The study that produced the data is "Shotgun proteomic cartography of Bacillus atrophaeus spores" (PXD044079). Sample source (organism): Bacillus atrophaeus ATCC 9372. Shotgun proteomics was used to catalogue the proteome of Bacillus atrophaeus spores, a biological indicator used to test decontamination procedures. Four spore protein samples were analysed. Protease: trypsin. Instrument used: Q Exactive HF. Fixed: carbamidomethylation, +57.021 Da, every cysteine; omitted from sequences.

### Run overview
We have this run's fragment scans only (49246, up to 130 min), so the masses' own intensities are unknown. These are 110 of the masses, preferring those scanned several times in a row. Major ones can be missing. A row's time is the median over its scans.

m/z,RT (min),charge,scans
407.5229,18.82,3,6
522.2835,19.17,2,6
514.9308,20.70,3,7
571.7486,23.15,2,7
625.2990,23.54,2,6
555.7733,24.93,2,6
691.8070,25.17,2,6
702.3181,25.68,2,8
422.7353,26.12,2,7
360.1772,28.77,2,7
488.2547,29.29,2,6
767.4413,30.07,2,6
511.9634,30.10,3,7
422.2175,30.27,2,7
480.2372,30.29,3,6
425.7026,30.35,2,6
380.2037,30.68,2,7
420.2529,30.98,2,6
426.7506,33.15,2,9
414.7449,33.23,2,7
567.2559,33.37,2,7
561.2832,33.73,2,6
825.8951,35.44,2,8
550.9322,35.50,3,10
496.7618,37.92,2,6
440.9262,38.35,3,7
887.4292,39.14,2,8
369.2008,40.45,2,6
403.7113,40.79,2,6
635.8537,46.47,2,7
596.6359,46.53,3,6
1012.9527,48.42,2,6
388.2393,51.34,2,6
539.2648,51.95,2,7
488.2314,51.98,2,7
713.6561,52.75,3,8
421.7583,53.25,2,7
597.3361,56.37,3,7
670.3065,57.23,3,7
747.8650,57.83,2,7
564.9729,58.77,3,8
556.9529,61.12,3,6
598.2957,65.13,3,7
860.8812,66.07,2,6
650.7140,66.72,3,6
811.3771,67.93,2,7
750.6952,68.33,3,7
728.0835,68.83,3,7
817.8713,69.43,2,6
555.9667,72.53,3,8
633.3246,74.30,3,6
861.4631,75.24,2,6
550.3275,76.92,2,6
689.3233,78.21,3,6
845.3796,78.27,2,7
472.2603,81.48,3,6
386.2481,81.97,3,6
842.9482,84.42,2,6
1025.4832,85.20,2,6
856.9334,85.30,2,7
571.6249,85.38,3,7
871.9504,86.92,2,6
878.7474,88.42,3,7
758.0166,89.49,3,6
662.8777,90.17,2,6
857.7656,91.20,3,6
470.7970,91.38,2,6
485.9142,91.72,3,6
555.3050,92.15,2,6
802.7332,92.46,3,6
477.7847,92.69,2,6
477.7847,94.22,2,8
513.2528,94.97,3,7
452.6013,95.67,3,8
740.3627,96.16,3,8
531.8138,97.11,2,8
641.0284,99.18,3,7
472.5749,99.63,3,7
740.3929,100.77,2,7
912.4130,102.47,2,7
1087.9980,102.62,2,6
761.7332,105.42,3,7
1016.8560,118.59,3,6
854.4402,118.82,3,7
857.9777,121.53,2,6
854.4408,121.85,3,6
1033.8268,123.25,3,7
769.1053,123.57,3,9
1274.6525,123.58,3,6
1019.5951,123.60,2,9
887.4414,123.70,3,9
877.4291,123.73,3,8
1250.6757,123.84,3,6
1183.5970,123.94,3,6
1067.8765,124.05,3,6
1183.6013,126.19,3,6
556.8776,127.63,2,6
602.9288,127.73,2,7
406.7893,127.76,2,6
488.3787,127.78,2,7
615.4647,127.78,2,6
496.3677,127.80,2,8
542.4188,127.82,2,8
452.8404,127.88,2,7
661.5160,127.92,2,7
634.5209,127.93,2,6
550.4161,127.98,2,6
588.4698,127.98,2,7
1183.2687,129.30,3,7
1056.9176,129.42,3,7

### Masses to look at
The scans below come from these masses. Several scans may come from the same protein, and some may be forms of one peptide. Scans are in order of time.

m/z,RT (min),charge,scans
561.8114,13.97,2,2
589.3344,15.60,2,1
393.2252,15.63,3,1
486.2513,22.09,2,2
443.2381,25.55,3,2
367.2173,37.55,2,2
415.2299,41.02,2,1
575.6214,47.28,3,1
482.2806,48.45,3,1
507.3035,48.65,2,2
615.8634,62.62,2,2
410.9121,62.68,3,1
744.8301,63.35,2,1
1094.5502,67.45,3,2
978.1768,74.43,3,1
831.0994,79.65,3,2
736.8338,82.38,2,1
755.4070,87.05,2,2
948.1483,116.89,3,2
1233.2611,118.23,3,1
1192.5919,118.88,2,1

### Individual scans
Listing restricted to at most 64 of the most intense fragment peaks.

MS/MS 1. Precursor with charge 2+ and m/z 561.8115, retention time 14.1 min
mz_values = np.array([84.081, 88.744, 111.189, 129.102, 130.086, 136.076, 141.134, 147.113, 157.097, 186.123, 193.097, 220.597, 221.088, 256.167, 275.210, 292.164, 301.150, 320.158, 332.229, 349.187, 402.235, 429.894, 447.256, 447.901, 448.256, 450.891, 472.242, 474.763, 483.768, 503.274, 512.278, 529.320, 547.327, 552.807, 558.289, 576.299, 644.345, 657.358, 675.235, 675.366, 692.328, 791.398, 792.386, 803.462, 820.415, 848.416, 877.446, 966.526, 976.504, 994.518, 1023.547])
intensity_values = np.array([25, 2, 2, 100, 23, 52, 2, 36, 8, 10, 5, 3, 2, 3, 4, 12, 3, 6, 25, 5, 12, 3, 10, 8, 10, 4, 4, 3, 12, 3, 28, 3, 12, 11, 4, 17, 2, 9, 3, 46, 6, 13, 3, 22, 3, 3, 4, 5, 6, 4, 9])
Ions assigned: 147.11 -> y1+, 275.21 -> y2+, 332.23 -> y3+, 447.26 -> y4+, 576.30 -> y5+, 675.37 -> y6+, 803.46 -> y7+, 402.24 -> y7++, 966.53 -> y8+, 483.77 -> y8++, 1023.55 -> y9+, 512.28 -> y9++, 157.10 -> b2+, 320.16 -> b3+, 448.26 -> b4+, 547.33 -> b5+, 791.40 -> b7+, 848.42 -> b8+, 976.50 -> b9+, 130.09 -> y1-NH3+, 558.29 -> y5-H2O+, 657.36 -> y6-H2O+, 474.76 -> y8-H2O++, 503.27 -> y9-H2O++, 129.10 -> a2+, 292.16 -> a3+, 552.81 -> parent-H2O++, 186.12 -> GK internal, 301.15 -> DGK internal, 349.19 -> GYK internal, 472.24 -> KVED internal, 84.08 -> immonium K-NH3, 136.08 -> immonium Y
Sequences that fit:
* VGYKVEDGKK [near certain, 99%]
Source protein: Large ribosomal subunit protein uL24 (rplX, A0ABM5M3N0)

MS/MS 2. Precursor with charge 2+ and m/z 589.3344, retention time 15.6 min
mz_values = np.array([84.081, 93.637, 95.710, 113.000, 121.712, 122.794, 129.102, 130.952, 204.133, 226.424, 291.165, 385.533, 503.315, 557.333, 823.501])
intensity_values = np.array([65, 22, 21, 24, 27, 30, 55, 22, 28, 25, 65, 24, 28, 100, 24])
Ions assigned: 204.13 -> y2+, 291.17 -> y3+, 503.32 -> y5+, 129.10 -> y1-H2O+, 823.50 -> b8-CH4SO+, 557.33 -> parent-CH4SO++, 84.08 -> immonium K-NH3
Sequences that fit:
* KGDKVM[Oxidation]VISGK [very likely, 90%]
Source protein: Large ribosomal subunit protein uL24 (rplX, A0ABM5M3N0)

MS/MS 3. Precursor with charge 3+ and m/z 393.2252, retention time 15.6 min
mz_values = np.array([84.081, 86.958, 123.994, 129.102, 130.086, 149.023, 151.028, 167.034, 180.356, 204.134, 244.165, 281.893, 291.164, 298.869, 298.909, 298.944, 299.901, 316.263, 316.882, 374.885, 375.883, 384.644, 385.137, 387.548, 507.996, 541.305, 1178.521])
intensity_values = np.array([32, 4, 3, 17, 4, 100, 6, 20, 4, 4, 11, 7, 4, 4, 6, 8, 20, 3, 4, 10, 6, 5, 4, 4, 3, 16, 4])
Ions assigned: 204.13 -> y2+, 291.16 -> y3+, 129.10 -> y1-H2O+, 130.09 -> y1-NH3+, 387.55 -> parent-NH3+++, 84.08 -> immonium K-NH3
Sequences that fit:
* KGDKVM[Oxidation]VISGK [toss-up, 60%]
Source protein: Large ribosomal subunit protein uL24 (rplX, A0ABM5M3N0), if the peptide is right

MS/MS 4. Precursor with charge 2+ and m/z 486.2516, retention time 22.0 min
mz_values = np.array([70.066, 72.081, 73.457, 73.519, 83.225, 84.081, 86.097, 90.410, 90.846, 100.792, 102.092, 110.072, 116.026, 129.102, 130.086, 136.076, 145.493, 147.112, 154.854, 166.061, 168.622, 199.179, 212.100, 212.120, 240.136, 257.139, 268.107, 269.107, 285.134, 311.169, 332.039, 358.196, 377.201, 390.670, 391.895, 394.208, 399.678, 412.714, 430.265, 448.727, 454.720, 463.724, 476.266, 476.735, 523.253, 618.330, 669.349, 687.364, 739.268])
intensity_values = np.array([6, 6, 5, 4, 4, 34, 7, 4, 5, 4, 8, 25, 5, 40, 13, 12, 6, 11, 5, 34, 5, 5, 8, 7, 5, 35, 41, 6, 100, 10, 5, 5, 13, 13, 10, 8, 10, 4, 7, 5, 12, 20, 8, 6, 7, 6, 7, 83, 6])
Ions assigned: 147.11 -> y1+, 377.20 -> y3+, 476.27 -> y4+, 687.36 -> y6+, 412.71 -> y7++, 285.13 -> b2+, 129.10 -> y1-H2O+, 130.09 -> y1-NH3+, 669.35 -> y6-H2O+, 257.14 -> a2+, 212.10 -> PN internal, 311.17 -> PNV internal, 70.07 -> immonium P, 72.08 -> immonium V, 84.08 -> immonium K-NH3, 110.07 -> immonium H
Sequences that fit:
* FHPNVTEK [near certain, 99%]
Source protein: Glutamate dehydrogenase (BATR1942_09360, A0ABM5LXZ8)

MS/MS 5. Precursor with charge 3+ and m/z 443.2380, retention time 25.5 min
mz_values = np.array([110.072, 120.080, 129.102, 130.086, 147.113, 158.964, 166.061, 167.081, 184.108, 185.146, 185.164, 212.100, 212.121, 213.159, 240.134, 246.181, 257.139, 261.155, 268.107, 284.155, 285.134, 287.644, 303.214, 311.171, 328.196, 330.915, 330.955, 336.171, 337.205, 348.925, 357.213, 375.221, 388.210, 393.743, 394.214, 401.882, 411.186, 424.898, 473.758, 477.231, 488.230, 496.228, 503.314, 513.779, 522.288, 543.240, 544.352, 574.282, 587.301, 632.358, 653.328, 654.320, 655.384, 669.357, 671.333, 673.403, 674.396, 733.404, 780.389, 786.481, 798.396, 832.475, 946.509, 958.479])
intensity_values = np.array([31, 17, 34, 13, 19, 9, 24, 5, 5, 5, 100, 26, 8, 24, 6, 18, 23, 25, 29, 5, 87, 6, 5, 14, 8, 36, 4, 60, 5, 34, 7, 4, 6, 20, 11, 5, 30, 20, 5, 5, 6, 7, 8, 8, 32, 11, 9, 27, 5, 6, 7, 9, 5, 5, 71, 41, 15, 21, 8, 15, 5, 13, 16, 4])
Compared with scan 4, the neutral mass is about 356.20 Da heavier. Shared peaks include that scan's b2+ and y1+. Moved by the same mass: scan 4's y3+ to 733.40 (y6+ here), y4+ to 832.48 (y7+ here).
Ions assigned: 147.11 -> y1+, 246.18 -> y2+, 375.22 -> y3+, 503.31 -> y4+, 632.36 -> y5+, 733.40 -> y6+, 832.48 -> y7+, 946.51 -> y8+, 473.76 -> y8++, 522.29 -> y9++, 394.21 -> y10+++, 285.13 -> b2+, 496.23 -> b4+, 129.10 -> y1-H2O+, 130.09 -> y1-NH3+, 357.21 -> y3-H2O+, 513.78 -> y9-NH3++, 257.14 -> a2+, 311.17 -> PNV internal, 488.23 -> TEKE internal, 669.36 -> PNVTEK internal, 110.07 -> immonium H, 120.08 -> immonium F
Sequences that fit:
* FHPNVTEKEVK [near certain, 99%]
Source protein: Glutamate dehydrogenase (BATR1942_09360, A0ABM5LXZ8)

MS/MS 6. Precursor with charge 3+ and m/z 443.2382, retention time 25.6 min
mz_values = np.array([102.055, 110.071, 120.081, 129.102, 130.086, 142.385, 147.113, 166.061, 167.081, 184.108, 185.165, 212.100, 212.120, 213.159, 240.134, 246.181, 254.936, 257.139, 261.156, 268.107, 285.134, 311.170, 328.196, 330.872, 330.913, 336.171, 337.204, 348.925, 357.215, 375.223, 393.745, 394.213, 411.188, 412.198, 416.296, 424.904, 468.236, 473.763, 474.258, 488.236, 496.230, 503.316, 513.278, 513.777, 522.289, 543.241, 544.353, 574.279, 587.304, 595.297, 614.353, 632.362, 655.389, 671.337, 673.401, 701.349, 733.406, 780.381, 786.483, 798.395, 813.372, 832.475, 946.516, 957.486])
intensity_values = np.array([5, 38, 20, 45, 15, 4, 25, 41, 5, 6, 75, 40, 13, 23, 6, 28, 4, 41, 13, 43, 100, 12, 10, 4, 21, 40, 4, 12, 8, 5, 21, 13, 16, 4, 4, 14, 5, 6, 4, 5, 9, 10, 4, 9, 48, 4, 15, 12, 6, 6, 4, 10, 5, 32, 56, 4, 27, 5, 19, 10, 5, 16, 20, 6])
Same precursor as scan 5 and at about the same time. The peaks in common include scan 5's y4+, y5+, y6+, y7+, y8+, y8++, y9++ and y10+++.
Ions assigned: 147.11 -> y1+, 246.18 -> y2+, 375.22 -> y3+, 503.32 -> y4+, 632.36 -> y5+, 733.41 -> y6+, 832.48 -> y7+, 946.52 -> y8+, 473.76 -> y8++, 522.29 -> y9++, 394.21 -> y10+++, 285.13 -> b2+, 496.23 -> b4+, 595.30 -> b5+, 129.10 -> y1-H2O+, 130.09 -> y1-NH3+, 357.22 -> y3-H2O+, 614.35 -> y5-H2O+, 513.28 -> y9-H2O++, 513.78 -> y9-NH3++, 468.24 -> b8-H2O++, 257.14 -> a2+, 311.17 -> PNV internal, 488.24 -> TEKE internal, 102.06 -> immonium E, 110.07 -> immonium H, 120.08 -> immonium F
Sequences that fit:
* FHPNVTEKEVK [near certain, 99%]
Source protein: Glutamate dehydrogenase (BATR1942_09360, A0ABM5LXZ8)

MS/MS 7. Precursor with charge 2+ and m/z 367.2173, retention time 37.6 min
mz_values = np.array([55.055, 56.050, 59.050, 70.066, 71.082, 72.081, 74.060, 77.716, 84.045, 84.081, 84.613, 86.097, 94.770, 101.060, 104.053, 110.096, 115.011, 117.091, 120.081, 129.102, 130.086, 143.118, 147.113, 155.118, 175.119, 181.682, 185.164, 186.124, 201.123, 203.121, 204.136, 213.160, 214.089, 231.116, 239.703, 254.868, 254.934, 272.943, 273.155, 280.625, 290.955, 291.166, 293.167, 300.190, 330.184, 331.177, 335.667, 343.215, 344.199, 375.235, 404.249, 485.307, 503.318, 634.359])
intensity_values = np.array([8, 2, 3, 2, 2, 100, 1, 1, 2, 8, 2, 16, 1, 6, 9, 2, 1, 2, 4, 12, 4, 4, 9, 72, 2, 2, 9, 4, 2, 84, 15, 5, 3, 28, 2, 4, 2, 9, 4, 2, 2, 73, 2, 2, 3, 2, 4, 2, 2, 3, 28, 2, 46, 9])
Relative to scan 2, the neutral mass is about 444.23 Da lighter. Shared peaks include that scan's y2+, y3+ and y5+.
Ions assigned: 147.11 -> y1+, 204.14 -> y2+, 291.17 -> y3+, 404.25 -> y4+, 503.32 -> y5+, 634.36 -> y6+, 231.12 -> b2+, 330.18 -> b3+, 129.10 -> y1-H2O+, 130.09 -> y1-NH3+, 186.12 -> y2-H2O+, 273.16 -> y3-H2O+, 485.31 -> y5-H2O+, 203.12 -> a2+, 185.16 -> VI-CO internal, 201.12 -> IS internal, 213.16 -> VI internal, 300.19 -> VIS internal, 344.20 -> MVI internal, 72.08 -> immonium V, 84.08 -> immonium K-NH3, 86.10 -> immonium L/I, 104.05 -> immonium M
Sequences that fit:
* VMVISGK [near certain, 99%]
Source protein: Large ribosomal subunit protein uL24 (rplX, A0ABM5M3N0)

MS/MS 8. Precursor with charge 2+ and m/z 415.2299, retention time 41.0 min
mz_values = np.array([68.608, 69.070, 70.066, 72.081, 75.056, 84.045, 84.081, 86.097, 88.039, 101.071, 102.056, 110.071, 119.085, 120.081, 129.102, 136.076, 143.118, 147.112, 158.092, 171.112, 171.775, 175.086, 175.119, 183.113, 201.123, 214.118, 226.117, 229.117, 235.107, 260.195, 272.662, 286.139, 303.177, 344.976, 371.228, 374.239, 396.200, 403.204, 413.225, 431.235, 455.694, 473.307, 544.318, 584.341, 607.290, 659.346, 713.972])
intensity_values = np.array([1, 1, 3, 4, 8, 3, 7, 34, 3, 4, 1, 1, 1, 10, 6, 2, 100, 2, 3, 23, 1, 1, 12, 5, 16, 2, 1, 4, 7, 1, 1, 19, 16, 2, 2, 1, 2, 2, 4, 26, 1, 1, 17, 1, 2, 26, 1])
Ions assigned: 175.12 -> y1+, 303.18 -> y3+, 431.24 -> y4+, 544.32 -> y5+, 272.66 -> y5++, 659.35 -> y6+, 171.11 -> b2+, 286.14 -> b3+, 158.09 -> y1-NH3+, 413.23 -> y4-H2O+, 143.12 -> a2+, 201.12 -> ID-CO internal, 229.12 -> ID internal, 84.05 -> immonium Q-NH3, 86.10 -> immonium L/I, 88.04 -> immonium D, 101.07 -> immonium Q
Sequences that fit:
* GIDIQGAR [near certain, 99%]
Source protein: Glutamate dehydrogenase (BATR1942_09360, A0ABM5LXZ8)

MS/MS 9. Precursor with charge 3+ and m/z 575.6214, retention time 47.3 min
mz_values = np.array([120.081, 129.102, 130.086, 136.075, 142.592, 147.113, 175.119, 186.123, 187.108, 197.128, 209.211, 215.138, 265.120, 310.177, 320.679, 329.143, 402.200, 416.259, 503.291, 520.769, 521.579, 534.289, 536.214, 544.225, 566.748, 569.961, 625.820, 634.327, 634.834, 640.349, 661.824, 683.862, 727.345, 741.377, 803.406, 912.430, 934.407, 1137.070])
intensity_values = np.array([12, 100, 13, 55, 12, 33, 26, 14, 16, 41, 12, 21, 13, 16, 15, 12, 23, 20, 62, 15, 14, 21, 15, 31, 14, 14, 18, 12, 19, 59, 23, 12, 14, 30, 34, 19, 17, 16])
Ions assigned: no assignments
Sequences that fit: no confident match

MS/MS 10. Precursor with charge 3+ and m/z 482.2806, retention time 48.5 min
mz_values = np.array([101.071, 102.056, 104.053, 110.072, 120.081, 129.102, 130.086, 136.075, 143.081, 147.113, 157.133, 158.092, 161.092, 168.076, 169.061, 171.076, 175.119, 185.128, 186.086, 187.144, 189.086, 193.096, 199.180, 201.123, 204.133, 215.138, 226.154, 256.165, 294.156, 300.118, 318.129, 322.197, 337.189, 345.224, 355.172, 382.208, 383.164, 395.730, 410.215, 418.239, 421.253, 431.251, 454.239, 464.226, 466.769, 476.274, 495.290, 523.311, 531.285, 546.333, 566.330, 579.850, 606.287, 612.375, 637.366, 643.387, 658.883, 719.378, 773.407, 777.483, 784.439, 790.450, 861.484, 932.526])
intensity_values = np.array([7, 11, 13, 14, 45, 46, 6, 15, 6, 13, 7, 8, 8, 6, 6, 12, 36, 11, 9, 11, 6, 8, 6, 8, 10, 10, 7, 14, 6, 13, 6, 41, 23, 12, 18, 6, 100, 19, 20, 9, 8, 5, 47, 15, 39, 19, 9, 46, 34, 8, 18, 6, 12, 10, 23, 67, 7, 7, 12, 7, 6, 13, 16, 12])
Ions assigned: 175.12 -> y1+, 418.24 -> y3+, 546.33 -> y4+, 643.39 -> y5+, 322.20 -> y5++, 790.45 -> y6+, 395.73 -> y6++, 861.48 -> y7+, 431.25 -> y7++, 932.53 -> y8+, 466.77 -> y8++, 523.31 -> y9++, 579.85 -> y10++, 658.88 -> y12++, 186.09 -> b2+, 168.08 -> b2-H2O+, 169.06 -> b2-NH3+, 382.21 -> b4-H2O+, 495.29 -> b5-H2O+, 566.33 -> b6-H2O+, 637.37 -> b7-H2O+, 784.44 -> b8-H2O+, 101.07 -> a1+, 158.09 -> a2+, 476.27 -> parent-H2O+++, 143.08 -> AA internal, 157.13 -> LA-CO internal, 185.13 -> LA internal, 187.14 -> TI-CO internal, 215.14 -> TI internal, 226.15 -> PK internal, 256.17 -> LAA internal, 120.08 -> immonium F
Sequences that fit:
* QGTILAAFPKKDR [near certain, 99%]
Source protein: Large ribosomal subunit protein uL24 (rplX, A0ABM5M3N0)

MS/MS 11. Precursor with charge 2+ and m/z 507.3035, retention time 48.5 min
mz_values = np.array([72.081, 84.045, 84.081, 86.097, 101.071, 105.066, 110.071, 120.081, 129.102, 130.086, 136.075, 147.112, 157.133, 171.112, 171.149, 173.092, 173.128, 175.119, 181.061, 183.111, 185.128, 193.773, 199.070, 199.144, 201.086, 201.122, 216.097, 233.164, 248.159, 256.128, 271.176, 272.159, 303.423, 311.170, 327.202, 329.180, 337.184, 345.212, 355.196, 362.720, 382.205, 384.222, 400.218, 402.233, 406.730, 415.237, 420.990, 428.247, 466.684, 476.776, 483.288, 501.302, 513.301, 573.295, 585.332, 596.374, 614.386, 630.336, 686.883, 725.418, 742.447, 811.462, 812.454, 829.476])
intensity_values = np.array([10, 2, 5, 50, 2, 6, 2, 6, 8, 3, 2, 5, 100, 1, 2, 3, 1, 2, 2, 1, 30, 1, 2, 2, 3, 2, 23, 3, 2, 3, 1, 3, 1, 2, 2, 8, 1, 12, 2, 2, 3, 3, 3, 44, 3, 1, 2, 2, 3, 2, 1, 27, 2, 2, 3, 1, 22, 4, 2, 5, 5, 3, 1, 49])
Ions assigned: 147.11 -> y1+, 248.16 -> y2+, 345.21 -> y3+, 402.23 -> y4+, 501.30 -> y5+, 614.39 -> y6+, 742.45 -> y7+, 829.48 -> y8+, 415.24 -> y8++, 185.13 -> b2+, 272.16 -> b3+, 400.22 -> b4+, 513.30 -> b5+, 129.10 -> y1-H2O+, 130.09 -> y1-NH3+, 327.20 -> y3-H2O+, 384.22 -> y4-H2O+, 483.29 -> y5-H2O+, 596.37 -> y6-H2O+, 725.42 -> y7-NH3+, 362.72 -> y7-H2O++, 811.46 -> y8-H2O+, 812.45 -> y8-NH3+, 406.73 -> y8-NH3++, 382.21 -> b4-H2O+, 157.13 -> a2+, 173.13 -> IS-CO internal, 183.11 -> IS-H2O internal, 201.12 -> IS internal, 216.10 -> SQ internal, 256.13 -> GPT internal, 311.17 -> ISQ-H2O internal, 329.18 -> ISQ internal, 355.20 -> VGPT internal, 428.25 -> SQIV internal, 72.08 -> immonium V, 84.05 -> immonium Q-NH3, 84.08 -> immonium K-NH3, 86.10 -> immonium L/I, 101.07 -> immonium Q
Sequences that fit:
* AISQIVGPTK [near certain, 99%]
Source protein: Glutamate dehydrogenase (BATR1942_09360, A0ABM5LXZ8)

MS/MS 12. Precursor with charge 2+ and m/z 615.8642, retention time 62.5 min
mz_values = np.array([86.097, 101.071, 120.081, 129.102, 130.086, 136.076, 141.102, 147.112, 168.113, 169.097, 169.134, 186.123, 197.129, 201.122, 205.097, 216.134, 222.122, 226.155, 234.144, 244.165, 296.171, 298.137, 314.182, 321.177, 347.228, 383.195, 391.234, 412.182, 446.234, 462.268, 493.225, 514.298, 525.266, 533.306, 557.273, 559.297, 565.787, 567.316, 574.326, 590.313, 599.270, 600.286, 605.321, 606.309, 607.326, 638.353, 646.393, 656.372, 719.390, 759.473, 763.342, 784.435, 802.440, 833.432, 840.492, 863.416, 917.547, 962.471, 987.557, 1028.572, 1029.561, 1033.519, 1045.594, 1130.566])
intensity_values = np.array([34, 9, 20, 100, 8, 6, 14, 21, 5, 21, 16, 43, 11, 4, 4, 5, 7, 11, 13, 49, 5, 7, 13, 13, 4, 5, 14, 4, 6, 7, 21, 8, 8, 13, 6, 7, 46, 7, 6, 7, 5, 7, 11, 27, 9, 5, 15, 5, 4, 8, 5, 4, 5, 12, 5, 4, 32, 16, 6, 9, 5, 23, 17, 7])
Ions assigned: 147.11 -> y1+, 244.17 -> y2+, 391.23 -> y3+, 462.27 -> y4+, 533.31 -> y5+, 646.39 -> y6+, 759.47 -> y7+, 917.55 -> y9+, 1045.59 -> y10+, 186.12 -> b2+, 314.18 -> b3+, 840.49 -> b9+, 987.56 -> b10+, 129.10 -> y1-H2O+, 130.09 -> y1-NH3+, 226.16 -> y2-H2O+, 1028.57 -> y10-NH3+, 514.30 -> y10-H2O++, 168.11 -> b2-H2O+, 169.10 -> b2-NH3+, 296.17 -> b3-H2O+, 86.10 -> immonium L/I, 101.07 -> immonium Q, 120.08 -> immonium F
Sequences that fit:
* GKQGTILAAFPK [near certain, 99%]
Source protein: Large ribosomal subunit protein uL24 (rplX, A0ABM5M3N0)

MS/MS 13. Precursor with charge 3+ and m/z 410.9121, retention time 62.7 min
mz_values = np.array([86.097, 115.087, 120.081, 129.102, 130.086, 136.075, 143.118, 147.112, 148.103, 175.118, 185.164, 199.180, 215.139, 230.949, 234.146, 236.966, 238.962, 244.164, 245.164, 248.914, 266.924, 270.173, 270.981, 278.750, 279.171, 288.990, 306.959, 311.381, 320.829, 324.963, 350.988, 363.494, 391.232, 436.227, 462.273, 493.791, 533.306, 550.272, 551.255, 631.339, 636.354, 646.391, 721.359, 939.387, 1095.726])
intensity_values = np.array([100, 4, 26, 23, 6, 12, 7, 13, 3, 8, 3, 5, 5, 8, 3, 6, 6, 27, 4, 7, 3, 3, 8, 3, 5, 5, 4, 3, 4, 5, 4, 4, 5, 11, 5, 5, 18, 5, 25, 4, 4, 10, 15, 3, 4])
Same neutral mass as scan 12, at another charge and at about the same time. The peaks in common include that scan's y1+, y2+, y3+, y4+, y5+ and y6+.
Ions assigned: 147.11 -> y1+, 244.16 -> y2+, 391.23 -> y3+, 462.27 -> y4+, 533.31 -> y5+, 646.39 -> y6+, 129.10 -> y1-H2O+, 130.09 -> y1-NH3+, 215.14 -> TI internal, 86.10 -> immonium L/I, 120.08 -> immonium F
Sequences that fit:
* GKQGTILAAFPK [near certain, 99%]
Source protein: Large ribosomal subunit protein uL24 (rplX, A0ABM5M3N0)

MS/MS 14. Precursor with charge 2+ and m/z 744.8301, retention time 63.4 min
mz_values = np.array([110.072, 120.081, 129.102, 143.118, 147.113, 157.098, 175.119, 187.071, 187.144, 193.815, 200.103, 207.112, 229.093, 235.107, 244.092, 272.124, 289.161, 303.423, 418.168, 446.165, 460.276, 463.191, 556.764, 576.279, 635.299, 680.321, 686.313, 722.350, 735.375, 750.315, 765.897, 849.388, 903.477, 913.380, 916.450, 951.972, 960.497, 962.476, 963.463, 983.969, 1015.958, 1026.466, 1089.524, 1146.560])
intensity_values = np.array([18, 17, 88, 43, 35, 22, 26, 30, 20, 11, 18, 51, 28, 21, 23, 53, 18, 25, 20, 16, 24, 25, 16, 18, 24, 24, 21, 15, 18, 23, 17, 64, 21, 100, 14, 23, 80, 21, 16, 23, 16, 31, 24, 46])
Ions assigned: 175.12 -> y1+, 289.16 -> y2+, 635.30 -> y5+, 750.32 -> y6+, 913.38 -> y7+, 1026.47 -> y8+, 235.11 -> b2+, 463.19 -> b4+, 576.28 -> b5+, 849.39 -> y7-CH4SO+, 446.17 -> b4-NH3+, 207.11 -> a2+, 120.08 -> immonium F
Sequences that fit:
* SFNNIYDM[Oxidation]AQNR [near certain, 99%]
Source protein: Glutamate dehydrogenase (BATR1942_09360, A0ABM5LXZ8)
Another precursor seems to contribute: GVDAGEGGGDTIELAK (2+, m/z 744.86): 147.11 -> y1+, 157.10 -> b2+, 272.12 -> b3+, 460.28 -> y4+, 903.48 -> y9+, 960.50 -> y10+, 1146.56 -> y12+

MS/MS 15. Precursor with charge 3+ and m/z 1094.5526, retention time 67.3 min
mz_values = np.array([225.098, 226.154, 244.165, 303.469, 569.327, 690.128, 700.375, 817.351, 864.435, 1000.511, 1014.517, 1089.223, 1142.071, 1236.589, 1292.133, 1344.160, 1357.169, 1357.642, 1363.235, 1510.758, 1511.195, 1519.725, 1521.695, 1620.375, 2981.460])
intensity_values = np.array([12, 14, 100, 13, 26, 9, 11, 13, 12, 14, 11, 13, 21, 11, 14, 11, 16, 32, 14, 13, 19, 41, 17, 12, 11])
Ions assigned: 244.17 -> y2+, 569.33 -> y5+, 700.38 -> y6+, 1000.51 -> y9+, 225.10 -> b2+, 864.44 -> b8+, 1357.17 -> b26++, 1519.73 -> b29++, 226.15 -> y2-H2O+, 1357.64 -> y26-NH3++, 1014.52 -> b20-H2O++, 1510.76 -> b29-H2O++
Sequences that fit:
* HSKPTQANPQGGISNQEASIHVSNVMPLDPK [toss-up, 60%]
Source protein: Large ribosomal subunit protein uL24 (rplX, A0ABM5M3N0), if the peptide is right

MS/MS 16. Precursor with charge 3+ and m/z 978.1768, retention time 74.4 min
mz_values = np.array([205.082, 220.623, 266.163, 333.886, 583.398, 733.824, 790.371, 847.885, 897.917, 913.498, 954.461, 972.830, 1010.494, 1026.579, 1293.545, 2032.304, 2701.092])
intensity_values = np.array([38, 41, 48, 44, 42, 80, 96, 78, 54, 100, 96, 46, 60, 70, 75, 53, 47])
Ions assigned: 913.50 -> y8+, 1026.58 -> y9+, 733.82 -> b13++, 790.37 -> b14++, 847.89 -> b15++, 1010.49 -> b18++
Sequences that fit:
* VADRNTGHNEEDKLDVLLSTQTVIHK [toss-up, 60%]
Source protein: Glutamate dehydrogenase (BATR1942_09360, A0ABM5LXZ8), if the peptide is right

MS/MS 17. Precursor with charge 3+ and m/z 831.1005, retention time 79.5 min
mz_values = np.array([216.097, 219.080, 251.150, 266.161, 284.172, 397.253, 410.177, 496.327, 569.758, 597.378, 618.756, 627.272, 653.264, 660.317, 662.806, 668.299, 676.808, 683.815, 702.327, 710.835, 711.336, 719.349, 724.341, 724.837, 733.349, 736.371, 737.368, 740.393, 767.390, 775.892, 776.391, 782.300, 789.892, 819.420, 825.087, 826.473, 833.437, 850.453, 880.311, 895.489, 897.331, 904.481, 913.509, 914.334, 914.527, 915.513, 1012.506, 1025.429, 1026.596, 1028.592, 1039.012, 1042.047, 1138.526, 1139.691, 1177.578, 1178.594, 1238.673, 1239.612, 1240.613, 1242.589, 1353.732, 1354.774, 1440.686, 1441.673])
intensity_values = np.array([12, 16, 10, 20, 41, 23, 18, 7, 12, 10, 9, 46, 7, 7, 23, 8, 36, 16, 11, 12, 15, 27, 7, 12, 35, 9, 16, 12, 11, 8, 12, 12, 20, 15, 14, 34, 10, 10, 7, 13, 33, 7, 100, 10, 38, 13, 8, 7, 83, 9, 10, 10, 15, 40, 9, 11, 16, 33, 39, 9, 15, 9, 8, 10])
Ions assigned: 284.17 -> y2+, 397.25 -> y3+, 496.33 -> y4+, 597.38 -> y5+, 826.47 -> y7+, 913.51 -> y8+, 1026.60 -> y9+, 1139.69 -> y10+, 740.39 -> y19+++, 216.10 -> b2+, 410.18 -> b4+, 653.26 -> b6+, 782.30 -> b7+, 897.33 -> b8+, 1025.43 -> b9+, 1138.53 -> b10+, 569.76 -> b10++, 627.27 -> b11++, 676.81 -> b12++, 733.35 -> b13++, 789.89 -> b14++, 266.16 -> y2-H2O+, 895.49 -> y8-H2O+, 880.31 -> b8-NH3+, 618.76 -> b11-NH3++, 668.30 -> b12-NH3++, 724.34 -> b13-H2O++, 724.84 -> b13-NH3++, 1039.01 -> b19-H2O++, 825.09 -> parent-H2O+++, 251.15 -> IH internal
Sequences that fit:
* NTGHNEEDKLDVLLSTQTVIHK [near certain, 99%]
Source protein: Glutamate dehydrogenase (BATR1942_09360, A0ABM5LXZ8)

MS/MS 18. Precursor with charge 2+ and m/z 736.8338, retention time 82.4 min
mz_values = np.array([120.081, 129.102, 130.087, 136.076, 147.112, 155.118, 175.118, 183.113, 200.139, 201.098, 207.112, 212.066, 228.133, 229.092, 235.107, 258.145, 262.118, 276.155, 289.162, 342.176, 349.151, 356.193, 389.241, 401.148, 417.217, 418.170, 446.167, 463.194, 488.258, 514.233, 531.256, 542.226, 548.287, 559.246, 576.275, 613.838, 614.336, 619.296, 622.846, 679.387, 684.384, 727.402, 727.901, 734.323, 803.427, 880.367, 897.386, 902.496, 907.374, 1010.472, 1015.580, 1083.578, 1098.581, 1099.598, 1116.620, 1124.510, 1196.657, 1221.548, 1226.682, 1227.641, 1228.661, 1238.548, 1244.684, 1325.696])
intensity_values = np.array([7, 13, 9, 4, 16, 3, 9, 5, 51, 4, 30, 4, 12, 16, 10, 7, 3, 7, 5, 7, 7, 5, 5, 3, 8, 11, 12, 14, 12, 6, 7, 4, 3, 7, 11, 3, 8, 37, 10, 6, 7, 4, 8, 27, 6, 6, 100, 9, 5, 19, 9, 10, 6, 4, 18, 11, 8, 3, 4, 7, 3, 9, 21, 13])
Against scan 14, this peptide measures about 15.99 Da lighter. Shared peaks include that scan's b2+, b4+, b5+, y1+ and y2+. Shifted by that mass: scan 14's y5+ to 619.30, y6+ to 734.32, y7+ to 897.39, y8+ to 1010.47.
Ions assigned: 175.12 -> y1+, 289.16 -> y2+, 417.22 -> y3+, 488.26 -> y4+, 619.30 -> y5+, 734.32 -> y6+, 897.39 -> y7+, 1010.47 -> y8+, 1124.51 -> y9+, 1238.55 -> y10+, 235.11 -> b2+, 349.15 -> b3+, 463.19 -> b4+, 576.28 -> b5+, 880.37 -> y7-NH3+, 446.17 -> b4-NH3+, 559.25 -> b5-NH3+, 207.11 -> a2+, 201.10 -> NN-CO internal, 229.09 -> NN internal, 262.12 -> FN internal, 342.18 -> NNI internal, 120.08 -> immonium F, 136.08 -> immonium Y
Sequences that fit:
* SFNNIYDMAQNR [near certain, 99%]
Source protein: Glutamate dehydrogenase (BATR1942_09360, A0ABM5LXZ8)
Another precursor seems to contribute: NIQTIVREELEK (2+, m/z 736.41): 147.11 -> y1+, 228.13 -> b2+, 276.16 -> y2+, 356.19 -> b3+, 389.24 -> y3+, 803.43 -> y6+, 902.50 -> y7+, 1015.58 -> y8+, 1083.58 -> b9+, 1116.62 -> y9+, 1196.66 -> b10+, 1244.68 -> y10+, 1325.70 -> b11+

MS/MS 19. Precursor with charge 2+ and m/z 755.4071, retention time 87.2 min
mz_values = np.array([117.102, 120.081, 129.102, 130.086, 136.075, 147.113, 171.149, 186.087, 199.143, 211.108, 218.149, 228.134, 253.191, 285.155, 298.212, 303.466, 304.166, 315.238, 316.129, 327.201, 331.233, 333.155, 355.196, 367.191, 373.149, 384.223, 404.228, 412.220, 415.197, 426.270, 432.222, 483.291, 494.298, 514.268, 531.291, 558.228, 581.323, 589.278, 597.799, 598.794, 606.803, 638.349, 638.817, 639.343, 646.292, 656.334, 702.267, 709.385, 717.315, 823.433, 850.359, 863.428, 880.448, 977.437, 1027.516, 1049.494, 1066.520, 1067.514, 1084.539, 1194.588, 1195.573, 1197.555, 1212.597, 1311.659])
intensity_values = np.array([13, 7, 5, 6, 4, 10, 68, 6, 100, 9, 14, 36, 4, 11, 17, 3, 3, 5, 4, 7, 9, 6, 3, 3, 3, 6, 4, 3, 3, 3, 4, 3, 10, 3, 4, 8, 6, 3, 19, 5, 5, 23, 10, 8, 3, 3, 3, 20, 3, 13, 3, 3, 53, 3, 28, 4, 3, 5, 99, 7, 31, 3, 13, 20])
Ions assigned: 147.11 -> y1+, 218.15 -> y2+, 331.23 -> y3+, 494.30 -> y4+, 581.32 -> y5+, 638.35 -> y6+, 709.39 -> y7+, 355.20 -> y7++, 823.43 -> y8+, 412.22 -> y8++, 880.45 -> y9+, 1027.52 -> y10+, 514.27 -> y10++, 1084.54 -> y11+, 1212.60 -> y12+, 606.80 -> y12++, 1311.66 -> y13+, 656.33 -> y13++, 199.14 -> b2+, 298.21 -> b3+, 426.27 -> b4+, 483.29 -> b5+, 129.10 -> y1-H2O+, 130.09 -> y1-NH3+, 863.43 -> y9-NH3+, 1066.52 -> y11-H2O+, 1067.51 -> y11-NH3+, 1194.59 -> y12-H2O+, 1195.57 -> y12-NH3+, 597.80 -> y12-H2O++, 171.15 -> a2+, 186.09 -> QG internal, 228.13 -> VQ internal, 285.16 -> VQG internal, 327.20 -> VVQ internal, 333.16 -> QGF internal, 384.22 -> VVQG internal, 432.22 -> VQGF internal, 120.08 -> immonium F, 136.08 -> immonium Y
Sequences that fit:
* VVVQGFGNAGSYLAK [near certain, 99%]
Source protein: Glutamate dehydrogenase (BATR1942_09360, A0ABM5LXZ8)

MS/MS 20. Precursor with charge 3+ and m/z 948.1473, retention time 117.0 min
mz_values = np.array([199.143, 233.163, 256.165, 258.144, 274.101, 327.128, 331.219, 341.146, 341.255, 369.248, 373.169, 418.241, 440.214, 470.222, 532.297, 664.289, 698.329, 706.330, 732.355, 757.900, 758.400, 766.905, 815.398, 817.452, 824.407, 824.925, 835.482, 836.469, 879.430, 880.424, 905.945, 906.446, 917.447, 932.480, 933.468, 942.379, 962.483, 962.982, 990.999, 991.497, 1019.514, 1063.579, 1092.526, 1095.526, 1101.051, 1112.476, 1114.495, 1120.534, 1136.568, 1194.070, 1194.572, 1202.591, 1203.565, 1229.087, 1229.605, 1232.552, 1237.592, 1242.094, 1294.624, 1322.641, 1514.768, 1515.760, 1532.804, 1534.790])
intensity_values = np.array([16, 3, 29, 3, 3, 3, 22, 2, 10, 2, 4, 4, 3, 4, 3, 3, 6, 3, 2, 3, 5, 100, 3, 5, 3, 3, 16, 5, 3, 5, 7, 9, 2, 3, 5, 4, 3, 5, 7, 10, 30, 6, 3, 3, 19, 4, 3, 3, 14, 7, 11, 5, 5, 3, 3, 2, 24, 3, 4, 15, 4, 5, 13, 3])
Ions assigned: 331.22 -> y2+, 835.48 -> y6+, 418.24 -> y6++, 1063.58 -> y8+, 532.30 -> y8++, 1532.80 -> y13+, 766.91 -> y13++, 905.95 -> y15++, 962.48 -> y16++, 991.00 -> y17++, 1019.51 -> y18++, 1101.05 -> y19++, 1136.57 -> y20++, 1194.07 -> y21++, 1237.59 -> y22++, 1322.64 -> y24++, 199.14 -> b2+, 256.17 -> b3+, 369.25 -> b4+, 932.48 -> y7-H2O+, 933.47 -> y7-NH3+, 1515.76 -> y13-NH3+, 757.90 -> y13-H2O++, 758.40 -> y13-NH3++, 1092.53 -> y19-NH3++, 1229.09 -> y22-NH3++, 341.26 -> a4+, 258.14 -> GIS internal, 274.10 -> SDA internal, 373.17 -> GISD internal, 470.22 -> PSGLD internal, 906.45 -> y15++ iso1, 962.98 -> y16++ iso1, 991.50 -> y17++ iso1, 1194.57 -> y21++ iso1
Sequences that fit:
* VVGISDAYGGLYDPSGLDIDYLLDRR [near certain, 99%]
Source protein: Glutamate dehydrogenase (BATR1942_09360, A0ABM5LXZ8)

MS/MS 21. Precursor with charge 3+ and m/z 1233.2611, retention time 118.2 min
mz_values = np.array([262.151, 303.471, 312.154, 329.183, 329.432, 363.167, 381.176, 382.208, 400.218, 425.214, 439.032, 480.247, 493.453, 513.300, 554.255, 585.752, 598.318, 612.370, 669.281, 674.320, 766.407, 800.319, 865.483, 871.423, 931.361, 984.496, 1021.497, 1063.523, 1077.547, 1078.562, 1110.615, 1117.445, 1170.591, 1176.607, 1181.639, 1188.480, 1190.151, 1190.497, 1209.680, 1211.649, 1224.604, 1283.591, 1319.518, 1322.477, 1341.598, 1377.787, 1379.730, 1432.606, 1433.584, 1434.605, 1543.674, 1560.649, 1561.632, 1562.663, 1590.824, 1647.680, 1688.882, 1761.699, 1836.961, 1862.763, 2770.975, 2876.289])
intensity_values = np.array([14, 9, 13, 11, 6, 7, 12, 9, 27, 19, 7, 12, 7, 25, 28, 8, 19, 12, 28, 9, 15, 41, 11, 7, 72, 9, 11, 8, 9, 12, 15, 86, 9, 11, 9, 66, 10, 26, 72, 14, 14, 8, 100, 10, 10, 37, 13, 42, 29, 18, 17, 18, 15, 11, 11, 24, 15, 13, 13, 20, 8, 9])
Ions assigned: 262.15 -> y2+, 425.21 -> y3+, 554.26 -> y4+, 669.28 -> y5+, 800.32 -> y6+, 931.36 -> y7+, 1117.45 -> y8+, 1188.48 -> y9+, 1319.52 -> y10+, 1432.61 -> y11+, 1560.65 -> y12+, 1647.68 -> y13+, 1862.76 -> y15+, 400.22 -> b4+, 513.30 -> b5+, 612.37 -> b6+, 1110.62 -> b11+, 1209.68 -> b12+, 1377.79 -> b14+, 382.21 -> b4-H2O+, 312.15 -> DVP internal, 329.18 -> ISQ internal, 363.17 -> FTN internal, 381.18 -> PAPD internal, 480.25 -> PAPDV internal
Sequences that fit:
* AISQIVGPTKDVPAPDVFTNSQIMAWMMDEYSR [near certain, 99%]
Source protein: Glutamate dehydrogenase (BATR1942_09360, A0ABM5LXZ8)

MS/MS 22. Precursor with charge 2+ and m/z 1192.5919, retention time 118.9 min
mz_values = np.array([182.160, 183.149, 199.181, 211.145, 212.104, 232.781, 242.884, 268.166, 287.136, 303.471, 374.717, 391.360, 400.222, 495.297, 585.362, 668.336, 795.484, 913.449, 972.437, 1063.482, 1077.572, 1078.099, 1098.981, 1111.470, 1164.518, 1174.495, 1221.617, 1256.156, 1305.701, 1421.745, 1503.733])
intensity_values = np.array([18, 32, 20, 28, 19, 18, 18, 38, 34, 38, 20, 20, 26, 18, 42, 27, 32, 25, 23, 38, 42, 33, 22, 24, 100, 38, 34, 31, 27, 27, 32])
Ions assigned: no assignments
Sequences that fit: no reliable match

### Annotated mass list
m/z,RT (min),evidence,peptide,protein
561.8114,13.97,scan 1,VGYKVEDGKK,rplX
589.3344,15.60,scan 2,KGDKVM[Oxidation]VISGK,rplX
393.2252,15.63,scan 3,KGDKVM[Oxidation]VISGK (uncertain),"rplX, if the peptide is right"
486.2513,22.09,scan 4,FHPNVTEK,Glutamate dehydrogenase (A0ABM5LXZ8)
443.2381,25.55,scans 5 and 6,FHPNVTEKEVK,Glutamate dehydrogenase (A0ABM5LXZ8)
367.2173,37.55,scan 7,VMVISGK,rplX
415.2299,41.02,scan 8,GIDIQGAR,Glutamate dehydrogenase (A0ABM5LXZ8)
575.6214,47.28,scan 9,unknown,-
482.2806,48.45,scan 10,QGTILAAFPKKDR,rplX
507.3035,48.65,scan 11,AISQIVGPTK,Glutamate dehydrogenase (A0ABM5LXZ8)
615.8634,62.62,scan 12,GKQGTILAAFPK,rplX
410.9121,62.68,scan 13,GKQGTILAAFPK,rplX
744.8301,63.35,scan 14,SFNNIYDM[Oxidation]AQNR,Glutamate dehydrogenase (A0ABM5LXZ8)
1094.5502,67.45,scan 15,HSKPTQANPQGGISNQEASIHVSNVMPLDPK (uncertain),"rplX, if the peptide is right"
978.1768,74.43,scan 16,VADRNTGHNEEDKLDVLLSTQTVIHK (uncertain),"Glutamate dehydrogenase (A0ABM5LXZ8), if the peptide is right"
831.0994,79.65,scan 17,NTGHNEEDKLDVLLSTQTVIHK,Glutamate dehydrogenase (A0ABM5LXZ8)
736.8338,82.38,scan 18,SFNNIYDMAQNR,Glutamate dehydrogenase (A0ABM5LXZ8)
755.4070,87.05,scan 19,VVVQGFGNAGSYLAK,Glutamate dehydrogenase (A0ABM5LXZ8)
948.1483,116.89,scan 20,VVGISDAYGGLYDPSGLDIDYLLDRR,Glutamate dehydrogenase (A0ABM5LXZ8)
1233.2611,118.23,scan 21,AISQIVGPTKDVPAPDVFTNSQIMAWMMDEYSR,Glutamate dehydrogenase (A0ABM5LXZ8)
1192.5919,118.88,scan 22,unknown,-

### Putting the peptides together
- Scans 1, 2, 7, 10, 12 and 13: 5 peptides of Large ribosomal subunit protein uL24 (rplX, A0ABM5M3N0). These scans cover residues 5-15, 18-32 and 81-90 of its 103 residues. Scans 3 and 15 may belong here too.
- Scans 4, 5, 6, 8, 11, 14, 17, 18, 19, 20 and 21: 9 peptides of Glutamate dehydrogenase (BATR1942_09360, A0ABM5LXZ8). These scans cover residues 6-27, 85-95, 141-173, 216-238, 247-272 and 387-398 of its 424 residues. Scan 16 may belong here too.